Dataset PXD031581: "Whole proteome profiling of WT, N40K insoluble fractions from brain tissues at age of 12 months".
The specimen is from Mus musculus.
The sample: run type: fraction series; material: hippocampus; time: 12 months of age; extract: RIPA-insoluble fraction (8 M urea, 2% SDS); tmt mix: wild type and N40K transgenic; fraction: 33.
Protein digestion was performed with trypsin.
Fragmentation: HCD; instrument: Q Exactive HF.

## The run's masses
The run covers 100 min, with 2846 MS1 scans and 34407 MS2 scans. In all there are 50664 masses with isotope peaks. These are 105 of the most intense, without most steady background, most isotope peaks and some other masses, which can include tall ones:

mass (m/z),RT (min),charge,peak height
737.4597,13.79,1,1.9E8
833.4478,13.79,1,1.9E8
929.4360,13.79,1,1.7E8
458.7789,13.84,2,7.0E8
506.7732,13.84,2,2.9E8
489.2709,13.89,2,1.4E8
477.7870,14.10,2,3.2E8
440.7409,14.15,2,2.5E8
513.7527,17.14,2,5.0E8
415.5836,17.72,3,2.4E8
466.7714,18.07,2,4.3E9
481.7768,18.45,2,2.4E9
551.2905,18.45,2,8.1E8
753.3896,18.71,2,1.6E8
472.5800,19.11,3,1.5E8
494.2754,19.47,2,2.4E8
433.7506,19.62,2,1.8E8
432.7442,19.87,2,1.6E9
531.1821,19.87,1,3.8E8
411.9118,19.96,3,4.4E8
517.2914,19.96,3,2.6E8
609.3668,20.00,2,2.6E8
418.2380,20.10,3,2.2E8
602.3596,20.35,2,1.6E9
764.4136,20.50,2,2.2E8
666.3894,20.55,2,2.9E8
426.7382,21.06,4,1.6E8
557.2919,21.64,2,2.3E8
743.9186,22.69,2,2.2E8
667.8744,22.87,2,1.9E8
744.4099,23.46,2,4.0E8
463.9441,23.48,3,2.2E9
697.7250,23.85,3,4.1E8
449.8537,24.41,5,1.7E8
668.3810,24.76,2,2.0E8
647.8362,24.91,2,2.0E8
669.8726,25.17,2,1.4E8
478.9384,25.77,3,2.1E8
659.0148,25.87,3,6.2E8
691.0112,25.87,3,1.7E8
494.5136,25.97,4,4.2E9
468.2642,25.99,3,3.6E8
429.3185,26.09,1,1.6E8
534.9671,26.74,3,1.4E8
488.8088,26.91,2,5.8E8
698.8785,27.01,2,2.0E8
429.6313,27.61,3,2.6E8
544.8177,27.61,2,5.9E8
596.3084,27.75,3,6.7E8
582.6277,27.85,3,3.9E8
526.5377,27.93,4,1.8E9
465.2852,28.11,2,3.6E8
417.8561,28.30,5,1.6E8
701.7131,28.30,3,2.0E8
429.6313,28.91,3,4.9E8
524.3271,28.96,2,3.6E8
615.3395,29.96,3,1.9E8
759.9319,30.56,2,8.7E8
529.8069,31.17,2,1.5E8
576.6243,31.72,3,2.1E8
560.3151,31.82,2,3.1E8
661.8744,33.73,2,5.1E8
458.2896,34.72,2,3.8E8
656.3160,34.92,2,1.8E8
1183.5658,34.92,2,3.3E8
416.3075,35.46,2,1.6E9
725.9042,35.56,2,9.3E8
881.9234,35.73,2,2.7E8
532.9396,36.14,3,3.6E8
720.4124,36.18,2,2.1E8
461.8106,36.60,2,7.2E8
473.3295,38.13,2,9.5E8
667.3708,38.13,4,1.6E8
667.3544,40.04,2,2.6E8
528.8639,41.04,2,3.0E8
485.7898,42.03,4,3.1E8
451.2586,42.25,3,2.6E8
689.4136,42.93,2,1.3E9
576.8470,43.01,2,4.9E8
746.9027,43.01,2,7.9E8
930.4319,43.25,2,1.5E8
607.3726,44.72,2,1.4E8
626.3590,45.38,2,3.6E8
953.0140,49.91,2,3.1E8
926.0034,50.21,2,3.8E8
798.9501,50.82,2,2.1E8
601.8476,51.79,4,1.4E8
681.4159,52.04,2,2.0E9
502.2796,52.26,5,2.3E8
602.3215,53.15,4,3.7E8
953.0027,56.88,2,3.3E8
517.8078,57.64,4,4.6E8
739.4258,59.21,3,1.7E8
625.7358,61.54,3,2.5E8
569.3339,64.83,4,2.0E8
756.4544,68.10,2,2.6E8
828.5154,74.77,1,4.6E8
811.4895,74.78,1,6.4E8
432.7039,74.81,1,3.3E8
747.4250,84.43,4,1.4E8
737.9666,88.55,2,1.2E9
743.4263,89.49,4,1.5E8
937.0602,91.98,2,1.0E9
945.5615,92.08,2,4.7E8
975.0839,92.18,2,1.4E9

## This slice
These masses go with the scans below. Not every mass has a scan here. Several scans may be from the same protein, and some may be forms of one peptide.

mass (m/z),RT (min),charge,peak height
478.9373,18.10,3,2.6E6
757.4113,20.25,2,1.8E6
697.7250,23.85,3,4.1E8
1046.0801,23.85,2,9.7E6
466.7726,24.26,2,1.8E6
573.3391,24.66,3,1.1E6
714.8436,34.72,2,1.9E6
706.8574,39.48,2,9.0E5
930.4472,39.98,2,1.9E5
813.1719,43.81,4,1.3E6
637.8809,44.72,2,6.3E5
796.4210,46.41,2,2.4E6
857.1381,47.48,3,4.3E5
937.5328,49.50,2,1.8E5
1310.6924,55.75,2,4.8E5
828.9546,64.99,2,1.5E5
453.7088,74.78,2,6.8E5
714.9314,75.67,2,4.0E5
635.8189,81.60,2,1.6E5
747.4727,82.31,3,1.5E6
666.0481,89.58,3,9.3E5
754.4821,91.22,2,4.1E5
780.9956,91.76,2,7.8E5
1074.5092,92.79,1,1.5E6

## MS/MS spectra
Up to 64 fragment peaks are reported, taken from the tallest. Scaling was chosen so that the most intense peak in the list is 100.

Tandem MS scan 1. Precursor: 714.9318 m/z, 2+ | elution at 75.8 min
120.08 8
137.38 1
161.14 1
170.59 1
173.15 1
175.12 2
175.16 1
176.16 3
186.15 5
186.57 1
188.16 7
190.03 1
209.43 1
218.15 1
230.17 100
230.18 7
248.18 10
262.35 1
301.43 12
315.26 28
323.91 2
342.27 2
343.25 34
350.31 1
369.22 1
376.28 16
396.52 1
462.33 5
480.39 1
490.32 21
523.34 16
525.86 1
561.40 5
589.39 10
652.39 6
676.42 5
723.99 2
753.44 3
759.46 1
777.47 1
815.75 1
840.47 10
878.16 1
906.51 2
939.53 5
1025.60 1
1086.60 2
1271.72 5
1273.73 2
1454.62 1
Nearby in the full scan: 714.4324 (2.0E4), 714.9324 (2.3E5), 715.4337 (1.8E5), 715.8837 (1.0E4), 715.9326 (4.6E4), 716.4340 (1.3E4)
Call: [TMT6plex]-IFVSTEFK[TMT6plex]
Certainty: 99%
Alternatives: none in contention
Fragment matches: 120.08 -> F immonium, 230.17 -> tag ion, 315.26 -> a1, 343.25 -> b1, 376.28 -> y1, 462.33 -> a2, 490.32 -> b2, 523.34 -> y2, 561.40 -> a3, 589.39 -> b3, 652.39 -> y3, 676.42 -> b4, 753.44 -> y4, 759.46 -> b5-H2O, 777.47 -> b5, 840.47 -> y5, 906.51 -> b6, 939.53 -> y6, 1086.60 -> y7

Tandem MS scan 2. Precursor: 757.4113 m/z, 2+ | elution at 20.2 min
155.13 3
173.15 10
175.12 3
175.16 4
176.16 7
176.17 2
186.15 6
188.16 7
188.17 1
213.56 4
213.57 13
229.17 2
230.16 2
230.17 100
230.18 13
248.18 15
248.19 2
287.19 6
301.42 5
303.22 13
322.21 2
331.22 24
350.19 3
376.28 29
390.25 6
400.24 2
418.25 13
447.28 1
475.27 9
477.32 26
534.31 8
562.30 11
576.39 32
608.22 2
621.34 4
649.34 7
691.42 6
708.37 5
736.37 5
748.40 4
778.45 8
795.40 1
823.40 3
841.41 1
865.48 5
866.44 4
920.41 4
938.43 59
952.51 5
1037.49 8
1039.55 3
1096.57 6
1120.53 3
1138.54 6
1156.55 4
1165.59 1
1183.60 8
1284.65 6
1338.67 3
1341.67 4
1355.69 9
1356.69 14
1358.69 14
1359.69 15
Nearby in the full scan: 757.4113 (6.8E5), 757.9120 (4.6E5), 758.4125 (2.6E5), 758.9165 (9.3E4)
Call: [TMT6plex]-TSGSSSSDVTK[TMT6plex]
Certainty: 99%
Alternatives: none in contention
Fragment matches: 230.17 -> tag ion, 303.22 -> a1, 331.22 -> b1, 376.28 -> y1, 390.25 -> a2, 400.24 -> b2-H2O, 418.25 -> b2, 447.28 -> a3, 475.27 -> b3, 477.32 -> y2, 534.31 -> a4, 562.30 -> b4, 576.39 -> y3, 621.34 -> a5, 649.34 -> b5, 691.42 -> y4, 708.37 -> a6, 736.37 -> b6, 748.40 -> precursor-H2O++, 778.45 -> y5, 795.40 -> a7, 823.40 -> b7, 865.48 -> y6, 920.41 -> b8-H2O, 938.43 -> b8, 952.51 -> y7, 1037.49 -> b9, 1039.55 -> y8, 1096.57 -> y9, 1120.53 -> b10-H2O, 1138.54 -> b10, 1165.59 -> y10-H2O, 1183.60 -> y10

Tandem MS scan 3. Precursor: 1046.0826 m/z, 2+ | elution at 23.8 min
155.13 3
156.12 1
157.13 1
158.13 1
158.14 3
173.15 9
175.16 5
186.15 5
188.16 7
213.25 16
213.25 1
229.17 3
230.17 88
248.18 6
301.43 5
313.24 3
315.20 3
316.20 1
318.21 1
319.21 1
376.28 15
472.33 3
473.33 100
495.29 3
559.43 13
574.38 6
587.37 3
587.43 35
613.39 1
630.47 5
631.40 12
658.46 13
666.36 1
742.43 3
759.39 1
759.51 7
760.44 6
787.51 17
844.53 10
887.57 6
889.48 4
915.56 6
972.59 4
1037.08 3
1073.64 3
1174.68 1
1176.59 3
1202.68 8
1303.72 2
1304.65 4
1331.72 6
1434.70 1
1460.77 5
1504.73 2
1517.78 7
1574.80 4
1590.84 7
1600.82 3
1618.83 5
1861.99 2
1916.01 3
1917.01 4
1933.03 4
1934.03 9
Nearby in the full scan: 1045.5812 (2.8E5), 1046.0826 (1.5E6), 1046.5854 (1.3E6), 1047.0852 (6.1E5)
Call: [TMT6plex]-K[TMT6plex]AEGAGTEEEGTPK[TMT6plex]
Certainty: 99%
Alternatives: none in contention
Fragment matches: 230.17 -> tag ion, 376.28 -> y1, 473.33 -> y2, 559.43 -> a1, 574.38 -> y3, 587.43 -> b1, 613.39 -> y4-H2O, 630.47 -> a2, 631.40 -> y4, 658.46 -> b2, 666.36 -> b9++, 742.43 -> y5-H2O, 759.39 -> b11++, 759.51 -> a3, 760.44 -> y5, 787.51 -> b3, 844.53 -> b4, 887.57 -> a5, 889.48 -> y6, 915.56 -> b5, 972.59 -> b6, 1037.08 -> precursor-H2O++, 1073.64 -> b7, 1174.68 -> a8, 1176.59 -> y9, 1202.68 -> b8, 1303.72 -> a9, 1304.65 -> y11, 1331.72 -> b9, 1460.77 -> b10, 1504.73 -> y13, 1517.78 -> b11, 1590.84 -> a12, 1600.82 -> b12-H2O, 1618.83 -> b12

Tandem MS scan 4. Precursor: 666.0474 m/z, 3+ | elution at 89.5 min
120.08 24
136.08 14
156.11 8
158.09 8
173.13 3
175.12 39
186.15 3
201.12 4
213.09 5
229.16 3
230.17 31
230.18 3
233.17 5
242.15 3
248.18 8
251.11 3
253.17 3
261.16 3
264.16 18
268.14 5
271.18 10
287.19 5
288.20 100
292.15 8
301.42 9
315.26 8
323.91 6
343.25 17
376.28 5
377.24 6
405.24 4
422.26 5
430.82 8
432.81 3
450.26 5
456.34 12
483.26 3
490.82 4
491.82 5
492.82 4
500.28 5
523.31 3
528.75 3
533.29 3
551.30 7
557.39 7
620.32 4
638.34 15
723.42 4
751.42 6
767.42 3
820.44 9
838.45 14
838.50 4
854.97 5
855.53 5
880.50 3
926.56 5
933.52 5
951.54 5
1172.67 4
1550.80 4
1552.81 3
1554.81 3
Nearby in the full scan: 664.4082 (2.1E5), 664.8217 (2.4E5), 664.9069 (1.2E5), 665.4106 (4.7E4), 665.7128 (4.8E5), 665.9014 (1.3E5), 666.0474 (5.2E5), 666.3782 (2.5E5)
Call: [TMT6plex]-GYTSLSLFLQRPDLR with an M+1 precursor
Certainty: 99%
Alternatives: none in contention
Fragment matches: 120.08 -> F immonium, 136.08 -> Y immonium, 158.09 -> y1-NH3, 173.13 -> int. SL-CO, 175.12 -> y1, 201.12 -> int. SL, 213.09 -> int. PD, 230.17 -> tag ion, 233.17 -> int. LF-CO, 242.15 -> int. LQ, 261.16 -> int. LF, 271.18 -> y2-NH3, 287.19 -> b1, 288.20 -> y2, 422.26 -> a2, 450.26 -> b2, 483.26 -> y4-NH3, 500.28 -> y4, 523.31 -> a3, 533.29 -> b3-H2O, 551.30 -> b3, 620.32 -> b4-H2O, 638.34 -> b4, 723.42 -> a5, 751.42 -> b5, 767.42 -> y6-NH3, 820.44 -> b6-H2O, 838.45 -> b6, 854.97 -> y14++, 880.50 -> y7-NH3, 933.52 -> b7-H2O, 951.54 -> b7

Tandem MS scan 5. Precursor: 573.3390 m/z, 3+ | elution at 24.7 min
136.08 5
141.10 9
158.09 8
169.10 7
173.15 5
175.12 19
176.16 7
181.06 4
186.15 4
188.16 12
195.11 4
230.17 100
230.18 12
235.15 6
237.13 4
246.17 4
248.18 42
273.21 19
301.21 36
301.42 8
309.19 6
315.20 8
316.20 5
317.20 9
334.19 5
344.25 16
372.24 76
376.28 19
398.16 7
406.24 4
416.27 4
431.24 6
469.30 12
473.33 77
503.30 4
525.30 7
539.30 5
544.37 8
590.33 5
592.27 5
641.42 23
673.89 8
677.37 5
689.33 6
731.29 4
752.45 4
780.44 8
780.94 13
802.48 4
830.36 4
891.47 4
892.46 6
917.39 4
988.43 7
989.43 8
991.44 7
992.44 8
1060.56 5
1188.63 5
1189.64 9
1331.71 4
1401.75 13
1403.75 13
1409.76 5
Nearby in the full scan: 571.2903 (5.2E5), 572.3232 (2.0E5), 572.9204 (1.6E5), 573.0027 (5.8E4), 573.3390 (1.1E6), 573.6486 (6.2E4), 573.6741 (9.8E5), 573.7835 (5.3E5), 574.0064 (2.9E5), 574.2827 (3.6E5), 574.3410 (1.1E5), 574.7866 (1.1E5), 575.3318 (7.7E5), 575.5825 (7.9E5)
Call: [TMT6plex]-AAPPPREEPAPK[TMT6plex]
Certainty: 99%
Alternatives: none in contention
Fragment matches: 141.10 -> int. AP-CO, 169.10 -> int. AP, 195.11 -> int. PP, 230.17 -> tag ion, 273.21 -> a1, 301.21 -> b1, 344.25 -> a2, 372.24 -> b2, 376.28 -> y1, 469.30 -> b3, 473.33 -> y2, 539.30 -> b8++, 544.37 -> y3, 641.42 -> y4, 673.89 -> y10++, 752.45 -> y5-H2O, 802.48 -> b6-NH3, 1060.56 -> b8-NH3

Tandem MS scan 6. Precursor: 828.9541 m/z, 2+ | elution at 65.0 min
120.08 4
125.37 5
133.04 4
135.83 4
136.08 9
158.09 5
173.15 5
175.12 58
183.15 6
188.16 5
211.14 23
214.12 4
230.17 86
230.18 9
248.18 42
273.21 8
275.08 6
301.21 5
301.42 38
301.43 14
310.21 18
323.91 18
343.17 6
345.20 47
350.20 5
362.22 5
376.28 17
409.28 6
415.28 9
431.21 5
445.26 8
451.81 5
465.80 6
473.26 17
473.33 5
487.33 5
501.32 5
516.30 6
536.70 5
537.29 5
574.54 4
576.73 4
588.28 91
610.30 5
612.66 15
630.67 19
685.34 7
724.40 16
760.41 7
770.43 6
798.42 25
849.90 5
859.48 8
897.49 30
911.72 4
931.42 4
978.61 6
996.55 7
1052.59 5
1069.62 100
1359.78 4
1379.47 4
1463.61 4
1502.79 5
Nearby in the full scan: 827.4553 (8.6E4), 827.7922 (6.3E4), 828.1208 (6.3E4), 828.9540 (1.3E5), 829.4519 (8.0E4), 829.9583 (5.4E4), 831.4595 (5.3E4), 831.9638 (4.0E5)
Call: [TMT6plex]-DQDPIVVVNC[Carbamidomethyl]LR
Certainty: 99%
Alternatives: none in contention
Fragment matches: 133.04 -> C(cam) immonium, 158.09 -> y1-NH3, 175.12 -> y1, 183.15 -> int. PI-CO, 211.14 -> int. PI, 214.12 -> int. VN, 230.17 -> tag ion, 275.08 -> int. NC[Carbamidomethyl], 310.21 -> int. PIV, 345.20 -> b1, 409.28 -> int. PIVV, 431.21 -> y3-NH3, 445.26 -> a2, 473.26 -> b2, 588.28 -> b3, 685.34 -> b4, 760.41 -> y6, 770.43 -> a5, 798.42 -> b5, 859.48 -> y7, 897.49 -> b6, 996.55 -> b7, 1052.59 -> y9-NH3, 1069.62 -> y9

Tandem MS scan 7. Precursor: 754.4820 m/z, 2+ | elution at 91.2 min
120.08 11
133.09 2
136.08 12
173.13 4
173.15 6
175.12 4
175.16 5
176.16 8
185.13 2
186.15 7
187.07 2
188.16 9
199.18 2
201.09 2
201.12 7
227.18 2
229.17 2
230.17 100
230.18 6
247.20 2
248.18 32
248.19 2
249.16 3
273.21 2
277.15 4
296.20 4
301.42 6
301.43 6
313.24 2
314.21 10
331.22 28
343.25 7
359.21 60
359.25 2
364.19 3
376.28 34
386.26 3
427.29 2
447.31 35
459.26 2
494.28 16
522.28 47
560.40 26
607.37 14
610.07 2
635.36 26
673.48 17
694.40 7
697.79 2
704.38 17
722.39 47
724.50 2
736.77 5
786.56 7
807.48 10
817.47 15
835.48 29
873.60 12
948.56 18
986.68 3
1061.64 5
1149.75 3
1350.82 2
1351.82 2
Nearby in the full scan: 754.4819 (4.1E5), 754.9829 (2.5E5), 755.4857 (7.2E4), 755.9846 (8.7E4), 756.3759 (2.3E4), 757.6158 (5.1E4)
Call: [TMT6plex]-EYLSIIIAK[TMT6plex]
Certainty: 99%
Alternatives: none in contention
Fragment matches: 136.08 -> Y immonium, 173.13 -> int. LS-CO, 185.13 -> int. IA, 199.18 -> int. II-CO, 201.12 -> int. LS, 227.18 -> int. II, 230.17 -> tag ion, 249.16 -> int. YL-CO, 277.15 -> int. YL, 296.20 -> int. LSI-H2O, 314.21 -> int. LSI, 331.22 -> a1, 359.21 -> b1, 359.25 -> y1-NH3, 364.19 -> int. YLS, 376.28 -> y1, 427.29 -> int. LSII, 447.31 -> y2, 494.28 -> a2, 522.28 -> b2, 560.40 -> y3, 607.37 -> a3, 635.36 -> b3, 673.48 -> y4, 694.40 -> a4, 704.38 -> b4-H2O, 722.39 -> b4, 786.56 -> y5, 807.48 -> a5, 817.47 -> b5-H2O, 835.48 -> b5, 873.60 -> y6, 948.56 -> b6, 986.68 -> y7, 1061.64 -> b7, 1149.75 -> y8

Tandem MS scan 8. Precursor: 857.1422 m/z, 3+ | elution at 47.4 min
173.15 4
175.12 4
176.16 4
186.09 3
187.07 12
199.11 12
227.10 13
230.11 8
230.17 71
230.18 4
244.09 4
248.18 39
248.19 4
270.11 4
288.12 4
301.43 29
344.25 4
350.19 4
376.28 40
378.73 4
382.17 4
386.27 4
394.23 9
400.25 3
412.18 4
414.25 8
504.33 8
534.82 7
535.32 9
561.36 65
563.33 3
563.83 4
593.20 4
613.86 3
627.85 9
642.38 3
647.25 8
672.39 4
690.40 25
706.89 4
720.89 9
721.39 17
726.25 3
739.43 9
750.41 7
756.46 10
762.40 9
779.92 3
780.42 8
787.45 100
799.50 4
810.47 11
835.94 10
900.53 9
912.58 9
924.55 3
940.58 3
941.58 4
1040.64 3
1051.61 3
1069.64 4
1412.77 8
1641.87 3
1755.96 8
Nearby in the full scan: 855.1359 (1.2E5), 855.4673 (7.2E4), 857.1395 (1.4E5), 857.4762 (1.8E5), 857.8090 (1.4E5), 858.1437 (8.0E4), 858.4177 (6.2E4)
Call: [TMT6plex]-RELQALQGEGETQLPEGQK[TMT6plex]
Certainty: 99%
Alternatives: none in contention
Fragment matches: 186.09 -> int. QG, 187.07 -> int. GE, 199.11 -> int. PE-CO, 227.10 -> int. PE, 230.11 -> int. TQ, 230.17 -> tag ion, 244.09 -> int. GEG, 270.11 -> int. GET-H2O, 288.12 -> int. GET, 376.28 -> y1, 378.73 -> b4++, 386.27 -> b1, 394.23 -> y5++, 412.18 -> int. PEGQ, 414.25 -> b5++, 504.33 -> y2, 534.82 -> b7++, 535.32 -> b7++ isotope, 561.36 -> y3, 563.33 -> b8++, 563.83 -> b8++ isotope, 627.85 -> b9++, 672.39 -> y4-H2O, 690.40 -> y4, 720.89 -> b11++, 739.43 -> b4-NH3, 756.46 -> b4, 762.40 -> b12-H2O++, 787.45 -> y5, 810.47 -> b5-NH3, 900.53 -> y6, 912.58 -> a6, 940.58 -> b6, 941.58 -> b6 isotope, 1051.61 -> b7-NH3

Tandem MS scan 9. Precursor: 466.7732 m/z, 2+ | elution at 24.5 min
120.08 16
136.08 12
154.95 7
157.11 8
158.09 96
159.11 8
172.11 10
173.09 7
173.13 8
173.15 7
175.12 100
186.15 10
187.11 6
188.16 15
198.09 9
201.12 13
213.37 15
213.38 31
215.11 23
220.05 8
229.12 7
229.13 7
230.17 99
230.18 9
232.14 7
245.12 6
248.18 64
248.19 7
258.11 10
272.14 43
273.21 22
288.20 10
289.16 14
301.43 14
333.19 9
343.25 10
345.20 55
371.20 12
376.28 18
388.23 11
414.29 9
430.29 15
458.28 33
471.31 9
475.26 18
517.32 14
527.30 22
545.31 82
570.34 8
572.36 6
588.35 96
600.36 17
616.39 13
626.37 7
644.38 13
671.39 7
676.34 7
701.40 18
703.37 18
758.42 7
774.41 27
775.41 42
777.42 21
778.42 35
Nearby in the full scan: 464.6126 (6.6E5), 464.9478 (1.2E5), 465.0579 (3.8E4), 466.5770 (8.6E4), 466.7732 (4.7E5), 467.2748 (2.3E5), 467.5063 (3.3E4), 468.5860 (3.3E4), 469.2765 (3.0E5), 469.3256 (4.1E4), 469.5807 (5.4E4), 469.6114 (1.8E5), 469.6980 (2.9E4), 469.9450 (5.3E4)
Call: [TMT6plex]-DISVGGR
Certainty: 99%
Alternatives: none in contention
Fragment matches: 157.11 -> y1-H2O, 158.09 -> y1-NH3, 159.11 -> int. SV-CO, 173.13 -> int. IS-CO, 175.12 -> y1, 187.11 -> int. SV, 201.12 -> int. IS, 215.11 -> y2-NH3, 229.13 -> y5-H2O++, 230.17 -> tag ion, 232.14 -> y2, 272.14 -> y3-NH3, 289.16 -> y3, 345.20 -> b1, 371.20 -> y4-NH3, 388.23 -> y4, 430.29 -> a2, 458.28 -> b2, 475.26 -> y5, 517.32 -> a3, 527.30 -> b3-H2O, 545.31 -> b3, 570.34 -> y6-H2O, 588.35 -> y6, 616.39 -> a4, 626.37 -> b4-H2O, 644.38 -> b4, 701.40 -> b5, 758.42 -> b6

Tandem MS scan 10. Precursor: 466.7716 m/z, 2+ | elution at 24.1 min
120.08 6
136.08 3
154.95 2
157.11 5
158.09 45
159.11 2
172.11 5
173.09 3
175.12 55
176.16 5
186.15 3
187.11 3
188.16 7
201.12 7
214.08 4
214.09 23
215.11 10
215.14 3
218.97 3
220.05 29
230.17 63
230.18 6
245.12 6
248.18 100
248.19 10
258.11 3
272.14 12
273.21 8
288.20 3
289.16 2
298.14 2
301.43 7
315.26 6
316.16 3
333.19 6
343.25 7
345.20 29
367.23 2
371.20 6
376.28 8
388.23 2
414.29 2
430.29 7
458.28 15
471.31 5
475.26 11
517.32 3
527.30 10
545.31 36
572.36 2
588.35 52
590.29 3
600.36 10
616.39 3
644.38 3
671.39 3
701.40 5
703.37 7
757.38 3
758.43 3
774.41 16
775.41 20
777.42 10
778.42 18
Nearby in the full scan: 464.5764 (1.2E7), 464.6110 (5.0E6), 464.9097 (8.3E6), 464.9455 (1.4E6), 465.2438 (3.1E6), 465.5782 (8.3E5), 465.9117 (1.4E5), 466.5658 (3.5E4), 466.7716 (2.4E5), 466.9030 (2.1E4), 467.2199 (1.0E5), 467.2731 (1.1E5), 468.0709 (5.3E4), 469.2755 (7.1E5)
Same precursor as scan 9 and at about the same time. Shared peaks include scan 9's b4, b5, b6, y1, y3, y4, y5 and y6.
Call: [TMT6plex]-DISVGGR
Certainty: 99%
Alternatives: none in contention
Fragment matches: 157.11 -> y1-H2O, 158.09 -> y1-NH3, 159.11 -> int. SV-CO, 175.12 -> y1, 187.11 -> int. SV, 201.12 -> int. IS, 215.11 -> y2-NH3, 230.17 -> tag ion, 272.14 -> y3-NH3, 289.16 -> y3, 345.20 -> b1, 371.20 -> y4-NH3, 388.23 -> y4, 430.29 -> a2, 458.28 -> b2, 475.26 -> y5, 517.32 -> a3, 527.30 -> b3-H2O, 545.31 -> b3, 588.35 -> y6, 616.39 -> a4, 644.38 -> b4, 701.40 -> b5, 758.43 -> b6

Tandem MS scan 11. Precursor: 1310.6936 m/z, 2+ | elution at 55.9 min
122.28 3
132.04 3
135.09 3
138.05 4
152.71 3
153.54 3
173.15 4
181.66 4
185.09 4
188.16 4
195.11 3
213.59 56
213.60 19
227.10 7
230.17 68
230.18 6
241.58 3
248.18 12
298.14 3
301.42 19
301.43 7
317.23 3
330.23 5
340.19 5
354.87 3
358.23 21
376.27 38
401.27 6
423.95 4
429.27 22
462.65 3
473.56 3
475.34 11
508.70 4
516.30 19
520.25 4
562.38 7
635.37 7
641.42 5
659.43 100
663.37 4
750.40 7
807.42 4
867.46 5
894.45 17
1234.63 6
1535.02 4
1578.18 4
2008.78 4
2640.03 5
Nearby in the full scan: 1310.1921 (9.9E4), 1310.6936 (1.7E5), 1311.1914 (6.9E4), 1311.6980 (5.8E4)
Call: [TMT6plex]-QASFSGSPEIAQGEAGVDPSVK[TMT6plex] with an M+1 precursor
Certainty: 99%
Alternatives: none in contention
Fragment matches: 185.09 -> int. SP, 227.10 -> int. PE, 230.17 -> tag ion, 330.23 -> a1, 340.19 -> int. PEI, 358.23 -> b1, 376.27 -> y1, 401.27 -> a2, 429.27 -> b2, 475.34 -> y2, 516.30 -> b3, 562.38 -> y3, 635.37 -> a4, 641.42 -> y4-H2O, 659.43 -> y4, 663.37 -> b4, 750.40 -> b5, 807.42 -> b6, 894.45 -> b7

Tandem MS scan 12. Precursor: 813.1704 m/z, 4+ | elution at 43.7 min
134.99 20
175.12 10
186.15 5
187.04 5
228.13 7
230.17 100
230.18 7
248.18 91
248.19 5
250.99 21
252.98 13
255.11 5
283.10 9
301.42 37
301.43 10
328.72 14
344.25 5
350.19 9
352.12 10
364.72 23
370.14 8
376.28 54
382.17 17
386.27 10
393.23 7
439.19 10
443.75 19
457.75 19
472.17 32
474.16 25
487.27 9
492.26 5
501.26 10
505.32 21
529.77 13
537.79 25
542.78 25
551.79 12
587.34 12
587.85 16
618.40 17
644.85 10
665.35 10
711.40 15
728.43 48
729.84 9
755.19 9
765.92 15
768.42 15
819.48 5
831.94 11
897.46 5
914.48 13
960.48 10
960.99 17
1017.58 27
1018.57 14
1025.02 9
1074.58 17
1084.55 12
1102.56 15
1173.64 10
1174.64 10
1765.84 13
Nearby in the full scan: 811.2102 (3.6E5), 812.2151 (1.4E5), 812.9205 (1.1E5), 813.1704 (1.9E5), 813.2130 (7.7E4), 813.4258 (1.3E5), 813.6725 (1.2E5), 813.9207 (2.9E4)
Call: [TMT6plex]-RLNDGESTVQGNSMLEDRPTSNLEK[TMT6plex] with an M+1 precursor
Certainty: 85%
Alternatives: [TMT6plex]-RLNDGESTVQGN[Deamidated]SMLEDRPTSNLEK[TMT6plex] (10%)
Fragment matches for the leading candidate: 230.17 -> tag ion, 364.72 -> b4++, 376.28 -> y1, 386.27 -> b1, 393.23 -> b5++, 457.75 -> b6++, 492.26 -> b7-H2O++, 501.26 -> b7++, 505.32 -> y2, 542.78 -> b8-H2O++, 551.79 -> b8++, 587.34 -> y8++, 587.85 -> y8++ isotope, 618.40 -> y3, 644.85 -> y9++, 665.35 -> b10++, 711.40 -> b4-NH3, 728.43 -> b4, 765.92 -> y11++, 768.42 -> b5-NH3, 819.48 -> y5, 897.46 -> b6-NH3, 914.48 -> b6, 960.48 -> y15++, 960.99 -> y15++ isotope, 1017.58 -> y7, 1074.58 -> a8, 1084.55 -> b8-H2O, 1102.56 -> b8

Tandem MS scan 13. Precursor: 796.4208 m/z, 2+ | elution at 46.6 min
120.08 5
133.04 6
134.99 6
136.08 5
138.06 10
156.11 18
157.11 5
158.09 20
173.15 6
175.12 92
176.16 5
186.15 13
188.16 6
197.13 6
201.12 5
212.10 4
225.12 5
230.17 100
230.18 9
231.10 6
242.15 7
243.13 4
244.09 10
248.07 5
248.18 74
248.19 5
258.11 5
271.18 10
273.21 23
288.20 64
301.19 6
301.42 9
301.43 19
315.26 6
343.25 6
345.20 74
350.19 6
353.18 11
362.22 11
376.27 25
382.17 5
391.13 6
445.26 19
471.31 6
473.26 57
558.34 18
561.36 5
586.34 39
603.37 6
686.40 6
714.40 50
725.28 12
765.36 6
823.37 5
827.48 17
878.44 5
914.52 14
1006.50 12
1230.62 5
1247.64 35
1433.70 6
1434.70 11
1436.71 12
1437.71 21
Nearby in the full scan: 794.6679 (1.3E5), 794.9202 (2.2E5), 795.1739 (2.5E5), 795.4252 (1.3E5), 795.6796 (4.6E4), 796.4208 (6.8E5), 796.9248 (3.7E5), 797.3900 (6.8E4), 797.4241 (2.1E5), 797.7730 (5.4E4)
Call: [TMT6plex]-DQLQLSC[Carbamidomethyl]TELR
Certainty: 99%
Alternatives: none in contention
Fragment matches: 133.04 -> C(cam) immonium, 157.11 -> y1-H2O, 158.09 -> y1-NH3, 175.12 -> y1, 201.12 -> int. LS, 225.12 -> int. EL-H2O, 230.17 -> tag ion, 231.10 -> int. TE, 242.15 -> int. QL, 243.13 -> int. EL, 248.07 -> int. SC[Carbamidomethyl], 271.18 -> y2-NH3, 288.20 -> y2, 345.20 -> b1, 391.13 -> int. C[Carbamidomethyl]TE, 445.26 -> a2, 473.26 -> b2, 558.34 -> a3, 586.34 -> b3, 686.40 -> a4, 714.40 -> b4, 765.36 -> y6, 827.48 -> b5, 878.44 -> y7, 914.52 -> b6, 1006.50 -> y8, 1230.62 -> y10-NH3, 1247.64 -> y10

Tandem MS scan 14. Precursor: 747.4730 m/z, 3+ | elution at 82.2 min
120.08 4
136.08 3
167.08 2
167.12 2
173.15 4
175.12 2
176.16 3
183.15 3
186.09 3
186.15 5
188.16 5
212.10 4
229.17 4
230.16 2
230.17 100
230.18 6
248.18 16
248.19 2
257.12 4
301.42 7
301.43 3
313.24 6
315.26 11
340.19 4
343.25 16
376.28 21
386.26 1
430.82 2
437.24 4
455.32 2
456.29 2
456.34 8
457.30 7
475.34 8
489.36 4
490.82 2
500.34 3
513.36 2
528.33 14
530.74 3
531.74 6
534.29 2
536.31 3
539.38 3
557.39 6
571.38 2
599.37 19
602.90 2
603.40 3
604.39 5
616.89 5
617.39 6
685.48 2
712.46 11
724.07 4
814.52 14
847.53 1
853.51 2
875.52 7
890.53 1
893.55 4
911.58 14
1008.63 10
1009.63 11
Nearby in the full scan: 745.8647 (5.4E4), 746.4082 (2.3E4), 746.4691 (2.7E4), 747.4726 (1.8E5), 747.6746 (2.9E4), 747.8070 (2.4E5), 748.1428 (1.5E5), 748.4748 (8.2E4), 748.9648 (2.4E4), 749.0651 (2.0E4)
Call: [TMT6plex]-INAAIYK[TMT6plex]PPPLEVK[TMT6plex]
Certainty: 99%
Alternatives: none in contention
Fragment matches: 136.08 -> Y immonium, 230.17 -> tag ion, 257.12 -> int. NAA, 315.26 -> a1, 340.19 -> int. PLE, 343.25 -> b1, 376.28 -> y1, 437.24 -> int. PPLE, 456.29 -> y6++, 457.30 -> b2, 475.34 -> y2, 500.34 -> a3, 528.33 -> b3, 534.29 -> int. PPPLE, 536.31 -> int. PPLEV, 571.38 -> a4, 599.37 -> b4, 604.39 -> y3, 616.89 -> b7++, 617.39 -> b7++ isotope, 712.46 -> b5, 814.52 -> y5, 847.53 -> a6, 875.52 -> b6, 911.58 -> y6, 1008.63 -> y7, 1009.63 -> y7 isotope

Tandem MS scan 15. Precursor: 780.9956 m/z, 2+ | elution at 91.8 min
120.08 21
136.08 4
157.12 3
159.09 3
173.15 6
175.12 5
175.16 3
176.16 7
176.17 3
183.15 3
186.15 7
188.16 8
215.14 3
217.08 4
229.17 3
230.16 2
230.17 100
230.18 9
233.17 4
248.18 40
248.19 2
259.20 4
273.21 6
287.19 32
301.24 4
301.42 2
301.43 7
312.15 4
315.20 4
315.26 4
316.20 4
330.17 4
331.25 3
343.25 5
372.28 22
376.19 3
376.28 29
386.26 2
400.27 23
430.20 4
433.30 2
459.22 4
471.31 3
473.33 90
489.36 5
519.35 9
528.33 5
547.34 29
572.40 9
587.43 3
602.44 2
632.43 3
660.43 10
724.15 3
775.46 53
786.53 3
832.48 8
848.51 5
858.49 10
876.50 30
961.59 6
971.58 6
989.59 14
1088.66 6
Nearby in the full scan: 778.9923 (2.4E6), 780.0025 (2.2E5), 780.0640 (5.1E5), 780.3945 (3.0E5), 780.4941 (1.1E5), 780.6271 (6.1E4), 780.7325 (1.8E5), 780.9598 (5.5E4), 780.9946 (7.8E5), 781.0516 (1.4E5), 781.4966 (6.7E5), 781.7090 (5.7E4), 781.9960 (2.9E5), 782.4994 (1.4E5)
Call: [TMT6plex]-GIFLDTIVPK[TMT6plex]
Certainty: 99%
Alternatives: none in contention
Fragment matches: 120.08 -> F immonium, 215.14 -> int. TI, 217.08 -> int. DT, 230.17 -> tag ion, 259.20 -> a1, 287.19 -> b1, 312.15 -> int. LDT-H2O, 330.17 -> int. LDT, 372.28 -> a2, 376.19 -> int. FLD, 376.28 -> y1, 400.27 -> b2, 473.33 -> y2, 519.35 -> a3, 547.34 -> b3, 572.40 -> y3, 632.43 -> a4, 660.43 -> b4, 775.46 -> b5, 786.53 -> y5, 848.51 -> a6, 858.49 -> b6-H2O, 876.50 -> b6, 961.59 -> a7, 971.58 -> b7-H2O, 989.59 -> b7, 1088.66 -> b8

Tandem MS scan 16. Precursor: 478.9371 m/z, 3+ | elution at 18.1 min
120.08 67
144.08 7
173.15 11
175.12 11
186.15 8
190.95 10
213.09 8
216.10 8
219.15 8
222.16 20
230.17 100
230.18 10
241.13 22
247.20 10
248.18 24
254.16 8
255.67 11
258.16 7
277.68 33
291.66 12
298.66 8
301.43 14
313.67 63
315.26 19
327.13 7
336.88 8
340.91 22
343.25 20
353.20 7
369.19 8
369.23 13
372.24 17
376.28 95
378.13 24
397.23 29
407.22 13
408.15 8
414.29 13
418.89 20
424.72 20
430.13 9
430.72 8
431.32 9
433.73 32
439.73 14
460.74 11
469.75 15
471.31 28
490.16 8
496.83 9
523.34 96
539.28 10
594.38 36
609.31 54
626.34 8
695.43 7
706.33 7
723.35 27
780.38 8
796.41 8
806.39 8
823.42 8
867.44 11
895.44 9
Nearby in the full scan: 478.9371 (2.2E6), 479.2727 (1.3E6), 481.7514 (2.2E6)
Call: TRRPDNTAFK[TMT6plex]
Certainty: 99%
Alternatives: none in contention
Fragment matches: 120.08 -> F immonium, 213.09 -> int. PD, 216.10 -> int. NT, 230.17 -> tag ion, 241.13 -> b2-NH3, 254.16 -> int. RP, 258.16 -> b2, 313.67 -> b5++, 327.13 -> int. PDN, 369.19 -> int. RPD, 376.28 -> y1, 397.23 -> b3-NH3, 523.34 -> y2, 594.38 -> y3, 609.31 -> b5-NH3, 626.34 -> b5, 695.43 -> y4, 723.35 -> b6-NH3, 823.42 -> b7-H2O, 895.44 -> b8-NH3

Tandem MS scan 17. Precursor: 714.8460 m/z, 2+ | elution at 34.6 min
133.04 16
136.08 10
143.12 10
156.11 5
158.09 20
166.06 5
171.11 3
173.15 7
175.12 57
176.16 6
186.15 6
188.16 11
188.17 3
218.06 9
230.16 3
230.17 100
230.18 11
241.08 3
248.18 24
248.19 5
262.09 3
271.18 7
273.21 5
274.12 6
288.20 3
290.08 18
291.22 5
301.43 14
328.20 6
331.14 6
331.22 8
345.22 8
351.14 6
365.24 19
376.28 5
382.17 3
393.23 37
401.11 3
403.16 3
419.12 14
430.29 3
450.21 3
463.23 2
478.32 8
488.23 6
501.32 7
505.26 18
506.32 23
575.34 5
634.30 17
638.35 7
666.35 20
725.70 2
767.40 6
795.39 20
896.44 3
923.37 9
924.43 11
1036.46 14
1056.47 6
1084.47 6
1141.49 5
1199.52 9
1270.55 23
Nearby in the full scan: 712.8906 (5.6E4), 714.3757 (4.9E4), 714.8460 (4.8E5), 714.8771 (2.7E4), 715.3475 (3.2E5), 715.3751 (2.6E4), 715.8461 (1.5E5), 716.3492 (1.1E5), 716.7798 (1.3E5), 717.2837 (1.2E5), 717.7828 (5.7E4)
Call: [TMT6plex]-YIC[Carbamidomethyl]EEC[Carbamidomethyl]GIR
Certainty: 99%
Alternatives: none in contention
Fragment matches: 133.04 -> C(cam) immonium, 136.08 -> Y immonium, 143.12 -> int. GI-CO, 158.09 -> y1-NH3, 171.11 -> int. GI, 175.12 -> y1, 218.06 -> int. C[Carbamidomethyl]G, 230.17 -> tag ion, 262.09 -> int. C[Carbamidomethyl]E-CO, 271.18 -> y2-NH3, 274.12 -> int. IC[Carbamidomethyl], 288.20 -> y2, 290.08 -> int. C[Carbamidomethyl]E, 328.20 -> y3-NH3, 331.14 -> int. C[Carbamidomethyl]GI, 345.22 -> y3, 365.24 -> a1, 393.23 -> b1, 401.11 -> int. C[Carbamidomethyl]EE-H2O, 403.16 -> int. IC[Carbamidomethyl]E, 419.12 -> int. C[Carbamidomethyl]EE, 478.32 -> a2, 488.23 -> y4-NH3, 505.26 -> y4, 506.32 -> b2, 634.30 -> y5, 638.35 -> a3, 666.35 -> b3, 767.40 -> a4, 795.39 -> b4, 896.44 -> a5, 923.37 -> y7, 924.43 -> b5, 1036.46 -> y8, 1056.47 -> a6, 1084.47 -> b6, 1141.49 -> b7

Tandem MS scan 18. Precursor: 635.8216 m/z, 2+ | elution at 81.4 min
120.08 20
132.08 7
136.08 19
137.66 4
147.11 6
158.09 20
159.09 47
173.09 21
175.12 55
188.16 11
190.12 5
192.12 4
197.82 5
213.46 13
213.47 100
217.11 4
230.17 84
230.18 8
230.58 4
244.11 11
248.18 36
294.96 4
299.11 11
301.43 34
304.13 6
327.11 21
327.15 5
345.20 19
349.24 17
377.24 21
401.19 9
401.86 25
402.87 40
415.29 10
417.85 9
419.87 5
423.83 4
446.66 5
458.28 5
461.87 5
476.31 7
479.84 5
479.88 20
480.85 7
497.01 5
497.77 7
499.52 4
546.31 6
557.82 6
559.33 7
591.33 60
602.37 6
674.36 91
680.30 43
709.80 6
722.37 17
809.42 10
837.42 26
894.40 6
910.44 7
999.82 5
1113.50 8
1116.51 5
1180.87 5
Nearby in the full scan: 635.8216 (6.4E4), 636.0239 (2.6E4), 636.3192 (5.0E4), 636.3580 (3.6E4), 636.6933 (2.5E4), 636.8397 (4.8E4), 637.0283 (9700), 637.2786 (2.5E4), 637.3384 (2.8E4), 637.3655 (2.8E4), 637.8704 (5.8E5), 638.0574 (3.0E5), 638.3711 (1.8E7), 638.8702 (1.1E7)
Call: [TMT6plex]-FVDMMGWR
Certainty: 99%
Alternatives: none in contention
Fragment matches: 120.08 -> F immonium, 158.09 -> y1-NH3, 159.09 -> W immonium, 175.12 -> y1, 230.17 -> tag ion, 349.24 -> a1, 377.24 -> b1, 401.19 -> y3-NH3, 476.31 -> b2, 591.33 -> b3, 680.30 -> y5, 722.37 -> b4, 894.40 -> y7, 910.44 -> b6

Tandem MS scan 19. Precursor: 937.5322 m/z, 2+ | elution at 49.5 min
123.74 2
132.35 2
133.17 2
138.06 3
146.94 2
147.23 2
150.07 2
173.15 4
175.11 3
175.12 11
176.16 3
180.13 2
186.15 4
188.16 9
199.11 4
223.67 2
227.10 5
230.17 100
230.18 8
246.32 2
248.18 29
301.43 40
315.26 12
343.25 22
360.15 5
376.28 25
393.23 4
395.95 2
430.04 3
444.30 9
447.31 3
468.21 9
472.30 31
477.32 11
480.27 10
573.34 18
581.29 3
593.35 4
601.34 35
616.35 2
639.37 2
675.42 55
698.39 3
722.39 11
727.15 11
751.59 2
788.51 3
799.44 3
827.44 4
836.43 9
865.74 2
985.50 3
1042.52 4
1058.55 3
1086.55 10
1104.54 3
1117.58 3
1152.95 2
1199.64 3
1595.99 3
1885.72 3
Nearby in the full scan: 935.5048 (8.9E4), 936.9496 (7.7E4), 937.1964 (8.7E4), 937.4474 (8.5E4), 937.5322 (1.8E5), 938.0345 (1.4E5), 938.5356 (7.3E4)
Call: [TMT6plex]-LEEPETGTIPTTK[TMT6plex]
Certainty: 99%
Alternatives: none in contention
Fragment matches: 199.11 -> int. PT, 227.10 -> int. EP, 230.17 -> tag ion, 315.26 -> a1, 343.25 -> b1, 376.28 -> y1, 444.30 -> a2, 472.30 -> b2, 477.32 -> y2, 573.34 -> a3, 601.34 -> b3, 675.42 -> y4, 698.39 -> b4, 788.51 -> y5, 799.44 -> a5, 827.44 -> b5, 985.50 -> b7, 1058.55 -> a8, 1086.55 -> b8, 1199.64 -> b9

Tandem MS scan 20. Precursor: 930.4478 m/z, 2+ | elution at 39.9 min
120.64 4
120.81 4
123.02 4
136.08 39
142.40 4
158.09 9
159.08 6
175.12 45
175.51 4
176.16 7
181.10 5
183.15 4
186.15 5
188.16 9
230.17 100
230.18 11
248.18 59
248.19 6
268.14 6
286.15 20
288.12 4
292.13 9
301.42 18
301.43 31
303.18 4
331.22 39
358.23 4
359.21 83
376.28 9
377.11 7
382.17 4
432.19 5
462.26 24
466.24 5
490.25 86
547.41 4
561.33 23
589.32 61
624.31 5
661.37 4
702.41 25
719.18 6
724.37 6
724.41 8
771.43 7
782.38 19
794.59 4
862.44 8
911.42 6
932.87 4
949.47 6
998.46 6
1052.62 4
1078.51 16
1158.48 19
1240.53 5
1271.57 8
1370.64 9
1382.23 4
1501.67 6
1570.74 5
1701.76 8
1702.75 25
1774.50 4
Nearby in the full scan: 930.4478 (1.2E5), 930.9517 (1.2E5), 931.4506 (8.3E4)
Call: [TMT6plex]-EMVIC[Carbamidomethyl]SEASGTYQR
Certainty: 99%
Alternatives: none in contention
Fragment matches: 136.08 -> Y immonium, 158.09 -> y1-NH3, 159.08 -> int. AS, 175.12 -> y1, 230.17 -> tag ion, 286.15 -> y2-NH3, 288.12 -> int. SEA, 292.13 -> int. YQ, 303.18 -> y2, 331.22 -> a1, 359.21 -> b1, 377.11 -> int. C[Carbamidomethyl]SE, 462.26 -> a2, 466.24 -> y3, 490.25 -> b2, 561.33 -> a3, 589.32 -> b3, 624.31 -> y5, 702.41 -> b4, 782.38 -> y7, 862.44 -> b5, 911.42 -> y8, 949.47 -> b6, 998.46 -> y9, 1078.51 -> b7, 1158.48 -> y10, 1271.57 -> y11, 1370.64 -> y12, 1501.67 -> y13

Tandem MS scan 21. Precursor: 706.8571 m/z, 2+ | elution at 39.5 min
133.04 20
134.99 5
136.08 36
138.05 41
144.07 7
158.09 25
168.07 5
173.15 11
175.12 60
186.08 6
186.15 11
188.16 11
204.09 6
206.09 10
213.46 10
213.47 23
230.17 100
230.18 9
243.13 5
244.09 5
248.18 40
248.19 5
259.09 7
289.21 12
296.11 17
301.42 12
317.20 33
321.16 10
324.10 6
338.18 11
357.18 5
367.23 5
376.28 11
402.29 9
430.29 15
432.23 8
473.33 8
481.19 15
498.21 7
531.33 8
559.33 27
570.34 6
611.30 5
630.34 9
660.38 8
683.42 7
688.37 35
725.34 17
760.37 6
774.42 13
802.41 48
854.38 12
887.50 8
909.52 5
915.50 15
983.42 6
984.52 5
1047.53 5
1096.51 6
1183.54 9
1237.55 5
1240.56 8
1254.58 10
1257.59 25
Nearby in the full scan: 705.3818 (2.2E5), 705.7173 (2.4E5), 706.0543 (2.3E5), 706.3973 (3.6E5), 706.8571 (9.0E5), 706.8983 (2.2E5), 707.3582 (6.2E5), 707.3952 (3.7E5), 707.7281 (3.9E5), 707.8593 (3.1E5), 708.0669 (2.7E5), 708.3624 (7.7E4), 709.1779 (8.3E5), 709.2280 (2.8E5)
Call: [TMT6plex]-SLEENLC[Carbamidomethyl]YR
Certainty: 99%
Alternatives: none in contention
Fragment matches: 133.04 -> C(cam) immonium, 136.08 -> Y immonium, 158.09 -> y1-NH3, 175.12 -> y1, 230.17 -> tag ion, 243.13 -> int. LE, 244.09 -> int. EN, 259.09 -> int. EE, 289.21 -> a1, 296.11 -> int. C[Carbamidomethyl]Y-CO, 317.20 -> b1, 321.16 -> y2-NH3, 324.10 -> int. C[Carbamidomethyl]Y, 338.18 -> y2, 357.18 -> int. ENL, 402.29 -> a2, 430.29 -> b2, 481.19 -> y3-NH3, 498.21 -> y3, 531.33 -> a3, 559.33 -> b3, 611.30 -> y4, 660.38 -> a4, 688.37 -> b4, 725.34 -> y5, 774.42 -> a5, 802.41 -> b5, 854.38 -> y6, 887.50 -> a6, 915.50 -> b6, 983.42 -> y7, 1096.51 -> y8

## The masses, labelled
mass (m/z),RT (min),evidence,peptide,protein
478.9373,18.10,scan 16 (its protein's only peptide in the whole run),TRRPDNTAFK[TMT6plex],Tmem30a (rests on one peptide)
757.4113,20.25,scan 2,[TMT6plex]-TSGSSSSDVTK[TMT6plex],Specc1
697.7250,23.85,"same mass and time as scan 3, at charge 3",[TMT6plex]-K[TMT6plex]AEGAGTEEEGTPK[TMT6plex],Basp1
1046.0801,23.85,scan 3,[TMT6plex]-K[TMT6plex]AEGAGTEEEGTPK[TMT6plex],Basp1
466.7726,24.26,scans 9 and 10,[TMT6plex]-DISVGGR,Lama3
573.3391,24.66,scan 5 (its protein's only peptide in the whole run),[TMT6plex]-AAPPPREEPAPK[TMT6plex],Kmt2a (rests on one peptide)
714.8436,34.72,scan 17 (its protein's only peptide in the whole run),[TMT6plex]-YIC[Carbamidomethyl]EEC[Carbamidomethyl]GIR,Hivep2 (or a close relative) (rests on one peptide)
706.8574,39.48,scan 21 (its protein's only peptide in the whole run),[TMT6plex]-SLEENLC[Carbamidomethyl]YR,Tsga10 (rests on one peptide)
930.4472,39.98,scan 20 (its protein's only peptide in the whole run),[TMT6plex]-EMVIC[Carbamidomethyl]SEASGTYQR,Nfx1 (rests on one peptide)
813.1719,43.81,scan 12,[TMT6plex]-RLNDGESTVQGNSMLEDRPTSNLEK[TMT6plex] with an M+1 precursor,Myo7a
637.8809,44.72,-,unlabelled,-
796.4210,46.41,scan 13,[TMT6plex]-DQLQLSC[Carbamidomethyl]TELR,Specc1
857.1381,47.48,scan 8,[TMT6plex]-RELQALQGEGETQLPEGQK[TMT6plex],Myo7a
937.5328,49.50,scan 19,[TMT6plex]-LEEPETGTIPTTK[TMT6plex],a variant or close relative of Specc1
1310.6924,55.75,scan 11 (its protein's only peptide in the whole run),[TMT6plex]-QASFSGSPEIAQGEAGVDPSVK[TMT6plex] with an M+1 precursor,Hivep2 (rests on one peptide)
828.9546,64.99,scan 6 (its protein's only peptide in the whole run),[TMT6plex]-DQDPIVVVNC[Carbamidomethyl]LR,Ap4b1 (rests on one peptide)
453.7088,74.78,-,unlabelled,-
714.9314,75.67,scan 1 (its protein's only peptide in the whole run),[TMT6plex]-IFVSTEFK[TMT6plex],Plxna2 (rests on one peptide)
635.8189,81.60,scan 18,[TMT6plex]-FVDMMGWR,Lama3
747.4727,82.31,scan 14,[TMT6plex]-INAAIYK[TMT6plex]PPPLEVK[TMT6plex],Myo7a
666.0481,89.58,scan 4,[TMT6plex]-GYTSLSLFLQRPDLR with an M+1 precursor,Lama3
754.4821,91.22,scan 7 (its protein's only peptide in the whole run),[TMT6plex]-EYLSIIIAK[TMT6plex],Cntnap4 (rests on one peptide)
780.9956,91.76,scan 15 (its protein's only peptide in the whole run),[TMT6plex]-GIFLDTIVPK[TMT6plex],Bmp1 (rests on one peptide)
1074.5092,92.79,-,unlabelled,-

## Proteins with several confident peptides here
- Scans 2, 13 and 19: 3 peptides of Cytospin-B (Specc1, Q5SXY1) or of its close relatives.
- Scans 4, 9, 10 and 18: 3 peptides of Laminin subunit alpha-3 (Lama3, Q61789). These scans cover residues 289-295, 1472-1479 and 2408-2422 of its 3330 residues.
- Scans 8, 12 and 14: 3 peptides of Unconventional myosin-VIIa (Myo7a, P97479). These scans cover residues 414-427, 1085-1103 and 1129-1153 of its 2215 residues.
- Scans 11 and 17: 2 peptides of Transcription factor HIVEP2 (Hivep2, Q3UHF7). These scans cover residues 1075-1096 and 1783-1791 of its 2430 residues. 1 of the peptides could also come from a close relative.